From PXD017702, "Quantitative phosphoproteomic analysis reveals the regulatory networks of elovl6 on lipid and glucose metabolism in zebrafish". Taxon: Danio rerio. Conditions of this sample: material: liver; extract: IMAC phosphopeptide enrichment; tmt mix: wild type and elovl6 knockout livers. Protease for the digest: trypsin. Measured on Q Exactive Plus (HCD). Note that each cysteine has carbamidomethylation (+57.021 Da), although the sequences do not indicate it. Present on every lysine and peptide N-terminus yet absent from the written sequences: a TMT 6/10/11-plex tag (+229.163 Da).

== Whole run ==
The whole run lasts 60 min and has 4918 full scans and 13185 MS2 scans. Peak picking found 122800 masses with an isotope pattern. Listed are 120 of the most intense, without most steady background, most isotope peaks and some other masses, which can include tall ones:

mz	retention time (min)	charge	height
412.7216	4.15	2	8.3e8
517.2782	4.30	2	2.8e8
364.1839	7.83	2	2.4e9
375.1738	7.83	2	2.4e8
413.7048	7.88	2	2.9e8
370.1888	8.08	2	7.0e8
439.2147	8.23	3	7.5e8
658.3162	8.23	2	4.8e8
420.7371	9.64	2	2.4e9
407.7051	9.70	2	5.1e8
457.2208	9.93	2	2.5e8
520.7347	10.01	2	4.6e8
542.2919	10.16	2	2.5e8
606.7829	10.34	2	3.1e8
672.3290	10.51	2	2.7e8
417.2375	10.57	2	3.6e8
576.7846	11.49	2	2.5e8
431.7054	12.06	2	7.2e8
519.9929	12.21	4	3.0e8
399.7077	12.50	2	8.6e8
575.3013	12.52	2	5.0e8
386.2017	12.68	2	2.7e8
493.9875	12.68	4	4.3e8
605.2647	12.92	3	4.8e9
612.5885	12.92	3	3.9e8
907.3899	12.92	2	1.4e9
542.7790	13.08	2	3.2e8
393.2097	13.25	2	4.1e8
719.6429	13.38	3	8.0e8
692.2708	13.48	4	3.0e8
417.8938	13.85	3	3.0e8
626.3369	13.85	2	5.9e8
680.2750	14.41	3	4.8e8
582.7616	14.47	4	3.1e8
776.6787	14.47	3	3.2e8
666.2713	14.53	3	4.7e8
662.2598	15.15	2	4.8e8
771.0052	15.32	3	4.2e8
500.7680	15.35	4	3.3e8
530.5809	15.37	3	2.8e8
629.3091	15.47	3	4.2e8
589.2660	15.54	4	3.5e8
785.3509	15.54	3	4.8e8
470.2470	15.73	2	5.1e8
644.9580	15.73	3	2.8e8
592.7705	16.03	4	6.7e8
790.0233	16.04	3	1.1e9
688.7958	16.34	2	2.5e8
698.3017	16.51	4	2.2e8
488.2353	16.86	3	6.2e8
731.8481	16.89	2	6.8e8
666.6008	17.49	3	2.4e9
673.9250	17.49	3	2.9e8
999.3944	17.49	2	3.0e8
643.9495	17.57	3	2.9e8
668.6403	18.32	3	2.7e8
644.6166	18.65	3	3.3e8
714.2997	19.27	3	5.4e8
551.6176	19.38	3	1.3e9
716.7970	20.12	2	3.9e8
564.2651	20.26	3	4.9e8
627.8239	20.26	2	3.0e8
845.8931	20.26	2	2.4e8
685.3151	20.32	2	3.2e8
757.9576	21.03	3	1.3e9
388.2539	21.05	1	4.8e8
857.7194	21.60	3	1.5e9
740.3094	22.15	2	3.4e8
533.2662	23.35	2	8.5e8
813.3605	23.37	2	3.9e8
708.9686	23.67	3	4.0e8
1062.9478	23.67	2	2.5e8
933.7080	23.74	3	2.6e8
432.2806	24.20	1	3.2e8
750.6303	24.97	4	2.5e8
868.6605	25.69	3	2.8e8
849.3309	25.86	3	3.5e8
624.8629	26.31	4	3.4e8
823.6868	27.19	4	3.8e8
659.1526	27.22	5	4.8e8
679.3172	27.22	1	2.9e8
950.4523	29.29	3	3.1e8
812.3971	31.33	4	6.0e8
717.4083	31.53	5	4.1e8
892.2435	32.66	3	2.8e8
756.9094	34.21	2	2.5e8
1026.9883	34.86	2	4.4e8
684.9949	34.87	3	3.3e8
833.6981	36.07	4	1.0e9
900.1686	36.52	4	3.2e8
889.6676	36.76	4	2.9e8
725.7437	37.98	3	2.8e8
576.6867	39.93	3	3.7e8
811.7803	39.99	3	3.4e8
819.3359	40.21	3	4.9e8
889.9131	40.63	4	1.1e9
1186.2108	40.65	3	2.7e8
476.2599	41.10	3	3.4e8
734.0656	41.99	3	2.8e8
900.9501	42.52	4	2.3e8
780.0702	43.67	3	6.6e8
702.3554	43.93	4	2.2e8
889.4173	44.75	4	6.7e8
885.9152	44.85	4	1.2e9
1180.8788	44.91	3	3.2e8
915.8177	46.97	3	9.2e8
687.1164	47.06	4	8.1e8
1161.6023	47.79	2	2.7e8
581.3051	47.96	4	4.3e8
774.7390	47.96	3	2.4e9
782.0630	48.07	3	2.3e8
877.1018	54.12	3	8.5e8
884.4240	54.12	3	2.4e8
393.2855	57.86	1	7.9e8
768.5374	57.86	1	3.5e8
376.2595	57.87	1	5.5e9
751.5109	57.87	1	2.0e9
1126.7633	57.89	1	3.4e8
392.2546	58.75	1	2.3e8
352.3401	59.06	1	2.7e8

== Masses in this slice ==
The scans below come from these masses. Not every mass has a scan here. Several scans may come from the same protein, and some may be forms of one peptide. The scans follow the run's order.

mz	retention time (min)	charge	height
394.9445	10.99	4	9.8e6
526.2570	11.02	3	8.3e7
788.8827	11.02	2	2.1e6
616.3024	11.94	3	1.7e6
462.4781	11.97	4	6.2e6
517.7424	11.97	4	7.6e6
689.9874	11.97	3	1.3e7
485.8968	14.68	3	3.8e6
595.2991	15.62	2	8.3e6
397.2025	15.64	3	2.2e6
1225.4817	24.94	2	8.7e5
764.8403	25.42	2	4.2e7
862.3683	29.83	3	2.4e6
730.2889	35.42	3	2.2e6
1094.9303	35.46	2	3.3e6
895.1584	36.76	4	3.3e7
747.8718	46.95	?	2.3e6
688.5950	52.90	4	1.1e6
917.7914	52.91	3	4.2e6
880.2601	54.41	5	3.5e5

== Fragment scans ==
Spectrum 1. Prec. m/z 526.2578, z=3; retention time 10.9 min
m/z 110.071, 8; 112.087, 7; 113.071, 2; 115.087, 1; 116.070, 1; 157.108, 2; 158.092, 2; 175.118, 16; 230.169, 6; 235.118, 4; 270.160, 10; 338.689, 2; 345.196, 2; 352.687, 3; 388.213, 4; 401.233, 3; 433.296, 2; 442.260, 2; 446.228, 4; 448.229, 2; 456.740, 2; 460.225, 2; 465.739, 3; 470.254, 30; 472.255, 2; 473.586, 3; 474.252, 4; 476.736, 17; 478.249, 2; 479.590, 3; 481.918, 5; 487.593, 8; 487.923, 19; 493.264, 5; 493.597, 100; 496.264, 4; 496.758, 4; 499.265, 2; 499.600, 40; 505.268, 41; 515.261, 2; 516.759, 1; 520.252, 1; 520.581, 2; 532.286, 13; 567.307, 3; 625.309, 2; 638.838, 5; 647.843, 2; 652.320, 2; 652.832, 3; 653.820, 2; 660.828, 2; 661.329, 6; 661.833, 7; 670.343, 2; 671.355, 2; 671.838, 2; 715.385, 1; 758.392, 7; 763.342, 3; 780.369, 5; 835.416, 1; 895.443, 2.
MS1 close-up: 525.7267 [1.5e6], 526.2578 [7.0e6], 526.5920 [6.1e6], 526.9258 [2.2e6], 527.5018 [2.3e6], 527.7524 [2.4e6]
First choice: GGGS[+79.9663]PHSRPPYR
Chance of being right: 99%
Protein: Hi37 (si:ch211-114c12.2, Q6DRQ1)
Fragment assignments:
493.597  prec-H3PO4 3+
505.268  y8 2+
470.254  b4-H3PO4
175.118  y1
532.286  y4
110.071  Imm-H
758.392  y6-NH3
112.087  Imm-R-NH3
230.169  intact tag
474.252  b8-H3PO4 2+
496.264  y8-H2O 2+
496.758  y8-NH3 2+
388.213  y6 2+
235.118  internal PH
352.687  b6-H3PO4 2+
567.307  b5-H3PO4
401.233  b3
652.832  b11-H3PO4 2+
448.229  y7-NH3 2+
478.249  internal PHSR
157.108  y1-H2O
671.355  y5-NH3
520.581  prec-NH3 3+
158.092  y1-NH3
515.261  y4-NH3
895.443  y7-NH3
456.740  y7 2+
520.252  prec-H2O 3+

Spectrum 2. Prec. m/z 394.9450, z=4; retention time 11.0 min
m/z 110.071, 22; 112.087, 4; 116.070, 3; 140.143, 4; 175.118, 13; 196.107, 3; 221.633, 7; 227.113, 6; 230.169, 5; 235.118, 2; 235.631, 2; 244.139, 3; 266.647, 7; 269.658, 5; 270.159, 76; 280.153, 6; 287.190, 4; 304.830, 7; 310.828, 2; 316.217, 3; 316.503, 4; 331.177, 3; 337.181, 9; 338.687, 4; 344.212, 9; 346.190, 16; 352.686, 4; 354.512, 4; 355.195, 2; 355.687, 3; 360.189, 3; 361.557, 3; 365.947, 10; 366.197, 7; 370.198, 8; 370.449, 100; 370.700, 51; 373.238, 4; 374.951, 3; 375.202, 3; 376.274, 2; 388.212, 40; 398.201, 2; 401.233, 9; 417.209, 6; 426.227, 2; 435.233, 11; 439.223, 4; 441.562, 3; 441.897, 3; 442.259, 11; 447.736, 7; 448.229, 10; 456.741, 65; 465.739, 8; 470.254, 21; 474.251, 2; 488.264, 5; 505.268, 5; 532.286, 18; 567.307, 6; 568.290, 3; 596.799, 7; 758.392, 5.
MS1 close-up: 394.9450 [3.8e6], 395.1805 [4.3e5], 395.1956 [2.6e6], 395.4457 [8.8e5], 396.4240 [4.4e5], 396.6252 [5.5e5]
The same neutral mass as scan 1, in a different charge state and at about the same time. The peaks in common include scan 1's b3, y1, y4, y6 2+, y7 2+ and y8 2+.
First choice: GGGS[+79.9663]PHSRPPYR
Chance of being right: 99%
Protein: Hi37 (si:ch211-114c12.2, Q6DRQ1)
Fragment assignments:
370.449  prec-H3PO4 4+
456.741  y7 2+
370.700  prec-H3PO4 4+ isotope
388.212  y6 2+
110.071  Imm-H
470.254  b4-H3PO4
532.286  y4
175.118  y1
435.233  y3
448.229  y7-NH3 2+
344.212  b2
337.181  y8 3+
401.233  b3
596.799  y11-H3PO4 2+
304.830  y7 3+
447.736  y7-H2O 2+
266.647  y4 2+
567.307  b5-H3PO4
505.268  y8 2+
230.169  intact tag
758.392  y6-NH3
112.087  Imm-R-NH3
287.190  b1
373.238  a3
352.686  b6-H3PO4 2+
568.290  y10-H3PO4 2+
244.139  internal SR
316.217  a2
235.118  internal PH
474.251  b8-H3PO4 2+

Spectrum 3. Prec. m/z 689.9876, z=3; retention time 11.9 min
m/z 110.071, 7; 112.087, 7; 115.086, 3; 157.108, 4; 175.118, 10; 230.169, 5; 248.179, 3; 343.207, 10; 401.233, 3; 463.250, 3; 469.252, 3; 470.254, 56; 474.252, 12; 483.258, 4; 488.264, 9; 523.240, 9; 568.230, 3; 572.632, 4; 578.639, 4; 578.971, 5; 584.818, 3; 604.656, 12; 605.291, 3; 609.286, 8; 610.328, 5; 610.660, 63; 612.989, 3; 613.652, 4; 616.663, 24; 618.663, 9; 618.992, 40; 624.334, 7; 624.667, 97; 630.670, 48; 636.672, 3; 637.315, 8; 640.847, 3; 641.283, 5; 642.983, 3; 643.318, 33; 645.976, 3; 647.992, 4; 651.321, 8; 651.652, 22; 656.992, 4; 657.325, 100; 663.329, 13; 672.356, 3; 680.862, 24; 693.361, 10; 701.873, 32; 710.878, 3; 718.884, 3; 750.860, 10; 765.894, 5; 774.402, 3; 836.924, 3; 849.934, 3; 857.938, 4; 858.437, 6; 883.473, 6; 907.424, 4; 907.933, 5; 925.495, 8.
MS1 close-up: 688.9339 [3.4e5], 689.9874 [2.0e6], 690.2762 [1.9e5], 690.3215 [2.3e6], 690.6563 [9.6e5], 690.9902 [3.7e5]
Compared with scan 1, the neutral mass is about 491.19 Da heavier. Recurring here: that scan's b3 and y1. Shifted by that mass, divided by the ion's charge: scan 1's y8 2+ to 750.860 (y12 2+ here).
First choice: GGGS[+79.9663]PHSRPPYRS[+79.9663]PAR
Chance of being right: 90%
Protein: Hi37 (si:ch211-114c12.2, Q6DRQ1)
Fragment assignments:
657.325  prec-H3PO4 3+
470.254  b4-H3PO4
701.873  y12-H3PO4 2+
474.252  b8-H3PO4 2+
750.860  y12 2+
175.118  y1
343.207  y3
523.240  b8 2+
925.495  y8-H3PO4
110.071  Imm-H
112.087  Imm-R-NH3
230.169  intact tag
157.108  y1-H2O
463.250  y8-H3PO4 2+
568.230  b4
584.818  y10-H3PO4 2+
672.356  internal PHSRPP
401.233  b3

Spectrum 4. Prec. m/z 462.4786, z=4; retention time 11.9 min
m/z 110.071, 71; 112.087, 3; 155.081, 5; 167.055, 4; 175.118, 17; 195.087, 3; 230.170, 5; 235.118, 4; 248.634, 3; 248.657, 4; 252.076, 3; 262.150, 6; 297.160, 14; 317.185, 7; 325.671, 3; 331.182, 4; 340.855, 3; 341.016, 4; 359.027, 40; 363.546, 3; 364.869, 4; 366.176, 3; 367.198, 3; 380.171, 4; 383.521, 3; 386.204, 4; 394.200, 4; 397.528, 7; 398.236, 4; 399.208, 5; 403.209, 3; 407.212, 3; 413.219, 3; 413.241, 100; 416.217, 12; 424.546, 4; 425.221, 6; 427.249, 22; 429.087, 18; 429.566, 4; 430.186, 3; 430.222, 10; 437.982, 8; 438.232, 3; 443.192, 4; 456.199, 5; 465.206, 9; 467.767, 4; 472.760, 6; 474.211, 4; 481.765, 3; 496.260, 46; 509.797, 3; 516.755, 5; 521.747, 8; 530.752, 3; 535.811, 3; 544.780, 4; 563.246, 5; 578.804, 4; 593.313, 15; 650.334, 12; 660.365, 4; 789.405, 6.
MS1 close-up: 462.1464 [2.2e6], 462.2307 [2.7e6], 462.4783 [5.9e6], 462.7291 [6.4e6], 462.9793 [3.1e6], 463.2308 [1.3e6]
First choice: QS[+79.9663]PHTSIHGPPSHR
Chance of being right: 98%
Protein: Hi37 (si:ch211-114c12.2, Q6DRQ1)
Fragment assignments:
110.071  Imm-H
496.260  y4
427.249  b2-H3PO4
175.118  y1
593.313  y5
297.160  y5 2+
650.334  y6
465.206  b6-H2O 2+
437.982  prec-H3PO4 4+
521.747  b7-H2O 2+
425.221  b6-H3PO4 2+
155.081  internal GP
230.170  intact tag
399.208  y3
394.200  y7 2+
544.780  y10 2+
578.804  b9-H3PO4 2+
235.118  internal PH
474.211  b6 2+
331.182  b4-H3PO4 2+
380.171  b4 2+
325.671  y6 2+
195.087  internal HG
481.765  b7-H3PO4 2+
248.634  y4 2+
112.087  Imm-R-NH3
438.232  prec-H3PO4 4+ isotope
530.752  b7 2+

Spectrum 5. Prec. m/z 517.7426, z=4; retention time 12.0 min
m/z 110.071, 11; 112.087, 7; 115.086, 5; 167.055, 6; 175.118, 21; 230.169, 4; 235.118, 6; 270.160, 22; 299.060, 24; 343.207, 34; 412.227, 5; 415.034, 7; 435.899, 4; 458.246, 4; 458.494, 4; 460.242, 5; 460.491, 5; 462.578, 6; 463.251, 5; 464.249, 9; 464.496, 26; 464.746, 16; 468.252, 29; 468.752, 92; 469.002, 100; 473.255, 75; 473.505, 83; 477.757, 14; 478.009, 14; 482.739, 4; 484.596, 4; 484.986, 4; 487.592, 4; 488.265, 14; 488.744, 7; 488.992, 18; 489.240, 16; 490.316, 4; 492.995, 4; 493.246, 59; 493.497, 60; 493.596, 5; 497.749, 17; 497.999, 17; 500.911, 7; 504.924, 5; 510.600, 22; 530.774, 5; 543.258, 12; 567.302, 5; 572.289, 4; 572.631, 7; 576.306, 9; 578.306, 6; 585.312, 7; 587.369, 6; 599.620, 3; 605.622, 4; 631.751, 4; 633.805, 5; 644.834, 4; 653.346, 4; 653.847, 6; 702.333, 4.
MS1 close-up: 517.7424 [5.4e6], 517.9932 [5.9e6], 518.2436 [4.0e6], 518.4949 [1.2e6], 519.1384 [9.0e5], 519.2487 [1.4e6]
First choice: GGGSPHS[+79.9663]RPPYRS[+79.9663]PAR
Chance of being right: 55%
Lower-ranked matches: GGGS[+79.9663]PHSRPPYRS[+79.9663]PAR (confidence 25%)
The doubt is over which residue is modified.
Protein: Hi37 (si:ch211-114c12.2, Q6DRQ1)
Fragment assignments for the first candidate:
493.497  prec-H3PO4 4+ isotope
493.246  prec-H3PO4 4+
343.207  y3
175.118  y1
488.265  b4
110.071  Imm-H
112.087  Imm-R-NH3
585.312  b5
412.227  y4-H3PO4
463.251  y8-H3PO4 2+
567.302  b5-H2O
230.169  intact tag

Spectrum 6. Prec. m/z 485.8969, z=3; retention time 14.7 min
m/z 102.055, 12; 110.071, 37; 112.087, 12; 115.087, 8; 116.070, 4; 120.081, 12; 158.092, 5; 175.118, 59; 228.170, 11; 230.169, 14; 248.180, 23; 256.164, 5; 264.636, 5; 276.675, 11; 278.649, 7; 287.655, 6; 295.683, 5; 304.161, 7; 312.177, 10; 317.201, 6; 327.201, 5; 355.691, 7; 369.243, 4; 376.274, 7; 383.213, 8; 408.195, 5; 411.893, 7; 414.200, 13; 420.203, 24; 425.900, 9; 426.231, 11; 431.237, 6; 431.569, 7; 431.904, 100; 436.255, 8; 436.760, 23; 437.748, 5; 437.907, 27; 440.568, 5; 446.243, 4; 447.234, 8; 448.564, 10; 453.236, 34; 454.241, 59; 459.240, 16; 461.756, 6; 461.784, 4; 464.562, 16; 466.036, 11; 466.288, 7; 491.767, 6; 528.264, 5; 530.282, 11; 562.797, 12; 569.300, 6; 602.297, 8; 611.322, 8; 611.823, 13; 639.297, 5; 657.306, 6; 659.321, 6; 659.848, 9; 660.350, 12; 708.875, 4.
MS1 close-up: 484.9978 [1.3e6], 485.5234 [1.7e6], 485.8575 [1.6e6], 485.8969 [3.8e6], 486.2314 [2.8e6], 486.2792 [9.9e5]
First choice: RPS[+79.9663]M[+15.9949]EFAHR
Chance of being right: 99%
Protein: Hi37 (si:ch211-114c12.2, Q6DRQ1)
Fragment assignments:
175.118  y1
110.071  Imm-H
453.236  prec-H3PO4 3+
464.562  prec-CH4SO 3+
230.169  intact tag
120.081  Imm-F
102.055  Imm-E
112.087  Imm-R-NH3
530.282  y4
276.675  b3-H3PO4 2+
312.177  y2
383.213  y3
659.321  y5
158.092  y1-NH3

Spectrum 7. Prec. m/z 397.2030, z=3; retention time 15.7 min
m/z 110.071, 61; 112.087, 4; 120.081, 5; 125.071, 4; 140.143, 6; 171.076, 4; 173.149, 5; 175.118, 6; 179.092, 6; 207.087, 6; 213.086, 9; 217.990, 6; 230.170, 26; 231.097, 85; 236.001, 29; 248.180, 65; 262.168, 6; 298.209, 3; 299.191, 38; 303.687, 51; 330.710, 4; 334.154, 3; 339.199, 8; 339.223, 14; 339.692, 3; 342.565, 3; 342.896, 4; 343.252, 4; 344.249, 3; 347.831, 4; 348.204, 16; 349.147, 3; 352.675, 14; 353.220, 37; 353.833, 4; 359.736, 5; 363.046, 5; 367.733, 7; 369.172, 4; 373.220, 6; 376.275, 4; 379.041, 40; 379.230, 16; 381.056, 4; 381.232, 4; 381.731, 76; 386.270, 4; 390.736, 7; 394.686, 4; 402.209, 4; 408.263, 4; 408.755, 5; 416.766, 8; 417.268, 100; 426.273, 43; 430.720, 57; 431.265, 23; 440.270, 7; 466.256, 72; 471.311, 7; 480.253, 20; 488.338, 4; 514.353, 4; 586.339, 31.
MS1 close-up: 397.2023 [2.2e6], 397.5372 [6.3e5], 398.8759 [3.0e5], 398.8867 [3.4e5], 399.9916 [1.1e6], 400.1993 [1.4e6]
First choice: RHT[+79.9663]VGVPD
Chance of being right: 99%
Protein: Serine/threonine-protein kinase SIK3 homolog (zgc:66101, Q6NSM8)
Fragment assignments:
231.097  y2
381.731  b5-H3PO4 2+
110.071  Imm-H
430.720  b5 2+
303.687  b3-H3PO4 2+
353.220  b4-H3PO4 2+
230.170  intact tag
431.265  b6-H3PO4 2+
480.253  b6 2+
352.675  b3 2+
213.086  y2-H2O
262.168  b2 2+
386.270  b1
112.087  Imm-R-NH3
402.209  b4 2+
369.172  y4-H2O

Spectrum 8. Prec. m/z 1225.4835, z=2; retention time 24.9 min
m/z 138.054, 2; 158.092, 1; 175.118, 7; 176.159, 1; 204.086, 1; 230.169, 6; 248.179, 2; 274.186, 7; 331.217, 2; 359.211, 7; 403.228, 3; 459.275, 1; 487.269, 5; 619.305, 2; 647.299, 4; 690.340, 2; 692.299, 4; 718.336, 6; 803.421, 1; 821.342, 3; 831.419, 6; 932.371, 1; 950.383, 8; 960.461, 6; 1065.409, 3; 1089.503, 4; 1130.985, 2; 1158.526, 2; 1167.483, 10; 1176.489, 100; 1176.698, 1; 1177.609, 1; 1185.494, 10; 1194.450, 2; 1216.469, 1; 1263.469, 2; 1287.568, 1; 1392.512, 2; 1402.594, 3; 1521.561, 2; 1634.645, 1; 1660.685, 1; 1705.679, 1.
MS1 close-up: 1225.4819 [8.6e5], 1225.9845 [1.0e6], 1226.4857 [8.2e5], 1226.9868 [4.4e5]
First choice: EQCALEES[+79.9663]EDEECEEVR
Chance of being right: 99%
Protein: Coiled-coil domain-containing 97 (ccdc97, E7FBN4)
Fragment assignments:
1176.489  prec-H3PO4 2+
950.383  y7
175.118  y1
274.186  y2
359.211  b1
960.461  b6
718.336  b4
831.419  b5
230.169  intact tag
487.269  b2
647.299  b3
692.299  y5
1089.503  b7
403.228  y3
1402.594  b10-H3PO4
821.342  y6
1065.409  y8
1392.512  y11-H3PO4
1194.450  y9
1158.526  b8-H3PO4
331.217  a1
1263.469  y10-H3PO4
1521.561  y12-H3PO4
619.305  a3
690.340  a4
932.371  y7-H2O
1634.645  y13-H3PO4
1660.685  b12-H3PO4
1287.568  b9-H3PO4
1705.679  y14-H3PO4
1216.469  prec-H2O 2+
158.092  y1-NH3
803.421  a5
459.275  a2

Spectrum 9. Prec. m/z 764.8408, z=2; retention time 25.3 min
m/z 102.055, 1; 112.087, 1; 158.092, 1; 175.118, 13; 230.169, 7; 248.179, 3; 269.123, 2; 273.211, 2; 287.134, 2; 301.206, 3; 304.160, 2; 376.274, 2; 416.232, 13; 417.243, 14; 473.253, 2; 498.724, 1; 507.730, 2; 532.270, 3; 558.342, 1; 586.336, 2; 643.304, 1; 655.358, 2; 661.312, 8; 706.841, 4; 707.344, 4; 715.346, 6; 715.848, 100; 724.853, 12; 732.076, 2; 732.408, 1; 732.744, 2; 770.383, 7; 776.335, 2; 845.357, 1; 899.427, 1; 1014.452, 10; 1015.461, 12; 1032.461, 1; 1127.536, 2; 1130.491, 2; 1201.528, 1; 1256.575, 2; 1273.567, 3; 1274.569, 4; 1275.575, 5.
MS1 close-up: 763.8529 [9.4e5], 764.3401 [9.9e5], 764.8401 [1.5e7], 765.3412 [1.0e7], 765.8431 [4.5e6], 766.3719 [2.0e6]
First choice: ADGIS[+79.9663]DEDIER
Chance of being right: 99%
Protein: Charged multivesicular body protein 2b (chmp2b, Q6NXD2)
Fragment assignments:
715.848  prec-H3PO4 2+
417.243  y3
416.232  b2
175.118  y1
1015.461  y9-H3PO4
1014.452  b8-H3PO4
661.312  y5
770.383  b6-H3PO4
230.169  intact tag
301.206  b1
532.270  y4
1256.575  b10-H3PO4
473.253  b3
655.358  b5-H3PO4
1130.491  y10-H3PO4
273.211  a1
776.335  y6
287.134  y2-NH3
1127.536  b9-H3PO4
586.336  b4
304.160  y2
112.087  Imm-R-NH3
558.342  a4
158.092  y1-NH3
899.427  b7-H3PO4
643.304  y5-H2O
845.357  y7-H3PO4
102.055  Imm-E

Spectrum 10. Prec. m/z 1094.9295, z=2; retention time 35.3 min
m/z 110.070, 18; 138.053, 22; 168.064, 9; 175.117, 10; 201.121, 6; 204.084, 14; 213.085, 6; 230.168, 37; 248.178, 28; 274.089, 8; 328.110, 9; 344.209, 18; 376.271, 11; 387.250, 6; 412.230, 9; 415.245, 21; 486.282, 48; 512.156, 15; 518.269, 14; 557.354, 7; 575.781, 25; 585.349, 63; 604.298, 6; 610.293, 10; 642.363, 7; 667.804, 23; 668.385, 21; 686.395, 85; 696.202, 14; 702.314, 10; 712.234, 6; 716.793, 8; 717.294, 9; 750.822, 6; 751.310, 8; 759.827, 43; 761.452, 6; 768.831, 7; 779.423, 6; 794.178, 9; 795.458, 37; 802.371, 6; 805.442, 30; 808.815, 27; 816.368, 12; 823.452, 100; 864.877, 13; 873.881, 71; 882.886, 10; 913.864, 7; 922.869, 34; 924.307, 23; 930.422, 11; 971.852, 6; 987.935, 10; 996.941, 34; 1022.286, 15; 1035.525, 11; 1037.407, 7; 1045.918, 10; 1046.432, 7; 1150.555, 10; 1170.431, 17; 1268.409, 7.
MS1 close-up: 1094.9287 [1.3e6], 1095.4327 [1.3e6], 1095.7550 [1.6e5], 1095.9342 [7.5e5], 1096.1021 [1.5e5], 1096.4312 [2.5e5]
First choice: NAAVTHPDDS[+79.9663]DS[+79.9663]DLDID
Chance of being right: 99%
Protein: Phosducin-like (pdcl, F1QTL0)
Fragment assignments:
823.452  b6
686.395  b5
585.349  b4
486.282  b3
795.458  a6
230.168  intact tag
922.869  b15-H3PO4 2+
805.442  b6-H2O
808.815  b13-H3PO4 2+
575.781  b9 2+
667.804  b11-H3PO4 2+
415.245  b2
668.385  b5-H2O
110.070  Imm-H
344.209  b1
518.269  b8 2+
1035.525  b8
1150.555  b9
610.293  b10-H3PO4 2+
328.110  internal PDD
717.294  b11 2+ isotope
751.310  b12-H3PO4 2+
716.793  b11 2+
1268.409  y11-H3PO4
557.354  a4
387.250  a2
201.121  internal VT
213.085  internal PD
971.852  b15 2+

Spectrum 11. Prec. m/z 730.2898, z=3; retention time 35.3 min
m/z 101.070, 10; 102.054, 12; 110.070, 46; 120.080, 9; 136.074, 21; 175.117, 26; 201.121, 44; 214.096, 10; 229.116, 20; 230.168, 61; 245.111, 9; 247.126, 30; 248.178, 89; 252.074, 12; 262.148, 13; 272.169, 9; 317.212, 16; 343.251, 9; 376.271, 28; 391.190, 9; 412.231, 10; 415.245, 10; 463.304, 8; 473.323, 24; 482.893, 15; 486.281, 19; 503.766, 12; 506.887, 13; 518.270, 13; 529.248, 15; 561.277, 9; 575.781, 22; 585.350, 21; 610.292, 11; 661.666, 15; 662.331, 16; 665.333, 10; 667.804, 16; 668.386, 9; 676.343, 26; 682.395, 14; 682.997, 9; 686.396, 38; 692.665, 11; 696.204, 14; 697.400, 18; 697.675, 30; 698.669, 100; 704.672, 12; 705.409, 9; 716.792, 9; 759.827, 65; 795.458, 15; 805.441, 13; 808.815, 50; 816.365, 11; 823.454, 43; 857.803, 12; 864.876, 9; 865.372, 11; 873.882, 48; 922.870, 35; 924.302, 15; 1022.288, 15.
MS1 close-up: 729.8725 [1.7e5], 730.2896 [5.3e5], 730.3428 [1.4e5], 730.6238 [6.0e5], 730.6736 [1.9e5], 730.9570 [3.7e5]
Same neutral mass as scan 10, in a different charge state and at about the same time. The peaks in common include scan 10's b2, b3, b4, b5, b6, b8 2+, b9 2+ and b11 2+.
First choice: NAAVTHPDDS[+79.9663]DS[+79.9663]DLDID
Chance of being right: 99%
Protein: Phosducin-like (pdcl, F1QTL0)
Fragment assignments:
230.168  intact tag
808.815  b13-H3PO4 2+
110.070  Imm-H
823.454  b6
686.396  b5
922.870  b15-H3PO4 2+
247.126  y2
575.781  b9 2+
585.350  b4
229.116  y2-H2O
486.281  b3
667.804  b11-H3PO4 2+
795.458  a6
805.441  b6-H2O
518.270  b8 2+
857.803  b13 2+
610.292  b10-H3PO4 2+
415.245  b2
412.231  b6 2+
716.792  b11 2+
668.386  b5-H2O

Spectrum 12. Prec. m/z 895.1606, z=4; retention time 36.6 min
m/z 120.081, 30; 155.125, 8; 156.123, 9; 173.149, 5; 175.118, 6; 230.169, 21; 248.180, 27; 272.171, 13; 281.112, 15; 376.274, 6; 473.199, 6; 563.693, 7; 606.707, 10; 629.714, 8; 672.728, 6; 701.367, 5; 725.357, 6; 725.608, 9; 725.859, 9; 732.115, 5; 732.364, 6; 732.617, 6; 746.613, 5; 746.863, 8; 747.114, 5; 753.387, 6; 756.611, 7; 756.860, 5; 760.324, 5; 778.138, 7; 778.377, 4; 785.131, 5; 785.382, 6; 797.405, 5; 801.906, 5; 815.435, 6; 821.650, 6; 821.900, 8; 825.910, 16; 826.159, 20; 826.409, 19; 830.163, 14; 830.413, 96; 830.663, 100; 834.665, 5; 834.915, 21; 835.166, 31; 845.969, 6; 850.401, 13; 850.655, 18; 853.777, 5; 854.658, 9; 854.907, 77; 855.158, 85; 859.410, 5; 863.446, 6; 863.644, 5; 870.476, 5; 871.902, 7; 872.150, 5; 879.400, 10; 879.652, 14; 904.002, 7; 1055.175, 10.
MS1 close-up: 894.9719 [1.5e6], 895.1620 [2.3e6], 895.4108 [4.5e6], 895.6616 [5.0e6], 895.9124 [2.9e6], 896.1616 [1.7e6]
First choice: no peptide assigned

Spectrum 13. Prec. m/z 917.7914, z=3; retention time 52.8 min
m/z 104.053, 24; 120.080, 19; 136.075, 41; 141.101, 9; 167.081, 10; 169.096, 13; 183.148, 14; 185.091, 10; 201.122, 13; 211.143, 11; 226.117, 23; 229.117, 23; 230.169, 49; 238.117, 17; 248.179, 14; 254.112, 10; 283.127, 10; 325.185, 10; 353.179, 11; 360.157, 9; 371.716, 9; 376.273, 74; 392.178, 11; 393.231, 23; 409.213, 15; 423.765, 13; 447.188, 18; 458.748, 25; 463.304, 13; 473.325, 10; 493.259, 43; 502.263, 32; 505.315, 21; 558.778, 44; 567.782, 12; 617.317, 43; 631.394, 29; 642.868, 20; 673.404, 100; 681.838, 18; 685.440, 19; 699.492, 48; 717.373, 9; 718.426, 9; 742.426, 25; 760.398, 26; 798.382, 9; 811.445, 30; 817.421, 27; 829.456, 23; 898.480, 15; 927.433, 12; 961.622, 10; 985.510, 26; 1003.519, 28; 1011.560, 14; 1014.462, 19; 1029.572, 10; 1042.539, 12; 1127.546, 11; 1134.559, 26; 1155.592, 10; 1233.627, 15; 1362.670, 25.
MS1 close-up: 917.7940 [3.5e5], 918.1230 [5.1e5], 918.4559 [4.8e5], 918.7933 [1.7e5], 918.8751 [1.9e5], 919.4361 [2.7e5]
First choice: SESGGLGVSMVEYVLSSS[+79.9663]PAEK
Chance of being right: 98%
Protein: Pumilio homolog 1 (pum1, S6B5C2)
Fragment assignments:
673.404  y4
376.273  y1
230.169  intact tag
136.075  Imm-Y
1003.519  b9
817.421  b7
1134.559  b10
985.510  b9-H2O
760.398  b6
1362.670  b12
742.426  y5-H3PO4
458.748  y7-H3PO4 2+
104.053  Imm-M
229.117  internal VE
829.456  y6-H3PO4
505.315  y2
1014.462  y7
447.188  internal SMVE
1233.627  b11
898.480  b8-H2O
169.096  internal PA
201.122  internal LS
927.433  y6
392.178  internal VEY
1127.546  y8
1029.572  y8-H3PO4
371.716  y5-H3PO4 2+
360.157  internal MVE
141.101  internal PA-CO

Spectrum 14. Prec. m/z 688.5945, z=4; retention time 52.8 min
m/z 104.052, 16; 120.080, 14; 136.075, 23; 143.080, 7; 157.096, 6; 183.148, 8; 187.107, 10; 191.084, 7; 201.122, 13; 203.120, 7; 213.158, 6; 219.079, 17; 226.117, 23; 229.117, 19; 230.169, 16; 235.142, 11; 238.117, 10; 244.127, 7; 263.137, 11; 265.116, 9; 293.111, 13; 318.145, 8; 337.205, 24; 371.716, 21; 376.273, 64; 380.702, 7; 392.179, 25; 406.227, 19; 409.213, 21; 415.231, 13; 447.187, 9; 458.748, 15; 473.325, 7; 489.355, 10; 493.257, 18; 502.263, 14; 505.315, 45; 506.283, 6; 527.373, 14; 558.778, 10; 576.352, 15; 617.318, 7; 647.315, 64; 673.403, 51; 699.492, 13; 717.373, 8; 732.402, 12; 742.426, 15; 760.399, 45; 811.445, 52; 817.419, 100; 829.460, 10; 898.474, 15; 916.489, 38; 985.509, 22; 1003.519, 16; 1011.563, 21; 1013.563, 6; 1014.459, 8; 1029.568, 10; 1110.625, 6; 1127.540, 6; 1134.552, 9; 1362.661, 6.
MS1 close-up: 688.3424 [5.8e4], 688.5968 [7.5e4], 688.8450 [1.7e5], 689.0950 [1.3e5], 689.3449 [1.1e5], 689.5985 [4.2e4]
The same neutral mass as scan 13, at another charge and at about the same time. Recurring here: that scan's b9, b10, b12, y1, y2, y4, y7 and y8.
First choice: SESGGLGVSMVEYVLSSS[+79.9663]PAEK
Chance of being right: 99%
Protein: Pumilio homolog 1 (pum1, S6B5C2)
Fragment assignments:
817.419  b7
376.273  y1
647.315  b5
673.403  y4
760.399  b6
505.315  y2
916.489  b8
392.179  internal VEY
337.205  y4 2+
136.075  Imm-Y
226.117  internal GVS-H2O
985.509  b9-H2O
371.716  y5-H3PO4 2+
229.117  internal VE
219.079  internal SM
1003.519  b9
230.169  intact tag
104.052  Imm-M
576.352  y3
898.474  b8-H2O
742.426  y5-H3PO4
458.748  y7-H3PO4 2+
201.122  internal LS
293.111  internal EY
415.231  y6-H3PO4 2+
732.402  a6
235.142  internal YV-CO
263.137  internal YV
187.107  internal VS
829.460  y6-H3PO4
1029.568  y8-H3PO4
447.187  internal SMVE
1134.552  b10
265.116  internal EY-CO
318.145  internal VSM
1014.459  y7
244.127  internal GVS
191.084  internal SM-CO
157.096  internal GV
1362.661  b12
1127.540  y8
213.158  internal VL

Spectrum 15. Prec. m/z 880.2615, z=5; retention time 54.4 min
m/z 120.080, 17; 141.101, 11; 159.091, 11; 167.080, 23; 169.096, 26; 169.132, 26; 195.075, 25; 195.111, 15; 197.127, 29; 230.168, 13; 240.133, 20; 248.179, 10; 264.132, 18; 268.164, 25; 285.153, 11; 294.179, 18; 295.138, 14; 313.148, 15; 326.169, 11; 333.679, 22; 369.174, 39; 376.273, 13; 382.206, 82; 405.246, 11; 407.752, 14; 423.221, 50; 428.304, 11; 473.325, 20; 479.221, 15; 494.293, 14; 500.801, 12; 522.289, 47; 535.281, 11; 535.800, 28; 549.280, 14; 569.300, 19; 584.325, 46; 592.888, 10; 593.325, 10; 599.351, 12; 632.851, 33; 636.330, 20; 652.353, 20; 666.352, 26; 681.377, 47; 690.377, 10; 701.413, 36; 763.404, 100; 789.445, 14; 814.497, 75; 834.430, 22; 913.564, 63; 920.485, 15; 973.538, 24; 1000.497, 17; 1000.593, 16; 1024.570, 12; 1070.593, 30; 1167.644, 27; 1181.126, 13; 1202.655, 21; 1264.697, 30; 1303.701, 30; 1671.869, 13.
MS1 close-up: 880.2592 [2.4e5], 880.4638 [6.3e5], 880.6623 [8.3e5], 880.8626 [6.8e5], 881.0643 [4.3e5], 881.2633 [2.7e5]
First choice: VVSWLVSSDTPAAEPVAPPVEVPSQPS[+79.9663]PPPPPLPPPPAER
Chance of being right: 70%
Lower-ranked matches: VVSWLVSSDTPAAEPVAPPVEVPS[+79.9663]QPSPPPPPLPPPPAER (confidence 20%)
The doubt is over which residue is modified.
Protein: Dishevelled, dsh homolog 2 (Drosophila) (dvl2, Q803Q5)
Fragment assignments for the first candidate:
763.404  y7
382.206  y7 2+
814.497  b5
913.564  b6
423.221  internal PPVE
681.377  y13 2+
522.289  internal PPVEV
584.325  y11 2+
369.174  internal PAAE
701.413  b4
632.851  y12 2+
1303.701  b10
1070.593  y10
1264.697  y12
197.127  internal PV
535.800  y10 2+
1167.644  y11
169.132  internal PV-CO
666.352  y6
169.096  internal PA
268.164  internal PVA
973.538  y9
333.679  y6 2+
1202.655  b9
240.133  internal PAA
569.300  y5
294.179  internal PPV
1000.593  b7
195.111  internal PP
313.148  internal PSQ
920.485  y18-H3PO4 2+
295.138  internal PSQ-H2O
230.168  intact tag
1671.869  b14
1181.126  y23-H3PO4 2+
599.351  internal PPPPPL
405.246  internal PPPL
141.101  internal PA-CO
159.091  Imm-W
428.304  b2
285.153  y5 2+
326.169  internal EPV

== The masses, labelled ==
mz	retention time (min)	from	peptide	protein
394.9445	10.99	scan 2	GGGS[+79.9663]PHSRPPYR	si:ch211-114c12.2
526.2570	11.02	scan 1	GGGS[+79.9663]PHSRPPYR	si:ch211-114c12.2
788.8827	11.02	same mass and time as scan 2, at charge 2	GGGS[+79.9663]PHSRPPYR	si:ch211-114c12.2
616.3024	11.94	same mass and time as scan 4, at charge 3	QS[+79.9663]PHTSIHGPPSHR	si:ch211-114c12.2
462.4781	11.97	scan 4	QS[+79.9663]PHTSIHGPPSHR	si:ch211-114c12.2
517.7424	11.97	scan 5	GGGSPHS[+79.9663]RPPYRS[+79.9663]PAR (site uncertain)	si:ch211-114c12.2
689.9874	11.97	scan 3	GGGS[+79.9663]PHSRPPYRS[+79.9663]PAR	si:ch211-114c12.2
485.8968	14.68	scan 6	RPS[+79.9663]M[+15.9949]EFAHR	si:ch211-114c12.2
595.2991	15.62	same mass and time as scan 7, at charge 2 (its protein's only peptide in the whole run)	RHT[+79.9663]VGVPD	zgc:66101 (rests on one peptide)
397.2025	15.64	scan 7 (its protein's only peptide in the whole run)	RHT[+79.9663]VGVPD	zgc:66101 (rests on one peptide)
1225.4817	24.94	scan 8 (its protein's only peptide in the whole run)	EQCALEES[+79.9663]EDEECEEVR	ccdc97 (rests on one peptide)
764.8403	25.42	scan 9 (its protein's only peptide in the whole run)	ADGIS[+79.9663]DEDIER	chmp2b (rests on one peptide)
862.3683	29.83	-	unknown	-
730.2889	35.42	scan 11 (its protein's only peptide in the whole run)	NAAVTHPDDS[+79.9663]DS[+79.9663]DLDID	pdcl (rests on one peptide)
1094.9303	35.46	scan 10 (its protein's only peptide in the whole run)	NAAVTHPDDS[+79.9663]DS[+79.9663]DLDID	pdcl (rests on one peptide)
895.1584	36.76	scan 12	unknown	-
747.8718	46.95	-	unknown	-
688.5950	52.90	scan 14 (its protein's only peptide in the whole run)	SESGGLGVSMVEYVLSSS[+79.9663]PAEK	pum1 (rests on one peptide)
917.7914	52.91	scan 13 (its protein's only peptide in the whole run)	SESGGLGVSMVEYVLSSS[+79.9663]PAEK	pum1 (rests on one peptide)
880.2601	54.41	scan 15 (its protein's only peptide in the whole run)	VVSWLVSSDTPAAEPVAPPVEVPSQPS[+79.9663]PPPPPLPPPPAER (site uncertain)	dvl2 (rests on one peptide)

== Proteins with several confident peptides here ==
- Scans 1, 2, 3, 4, 5 and 6: 4 peptides of Hi37 (si:ch211-114c12.2, Q6DRQ1). These scans cover residues 118-131 and 258-282 of its 613 residues.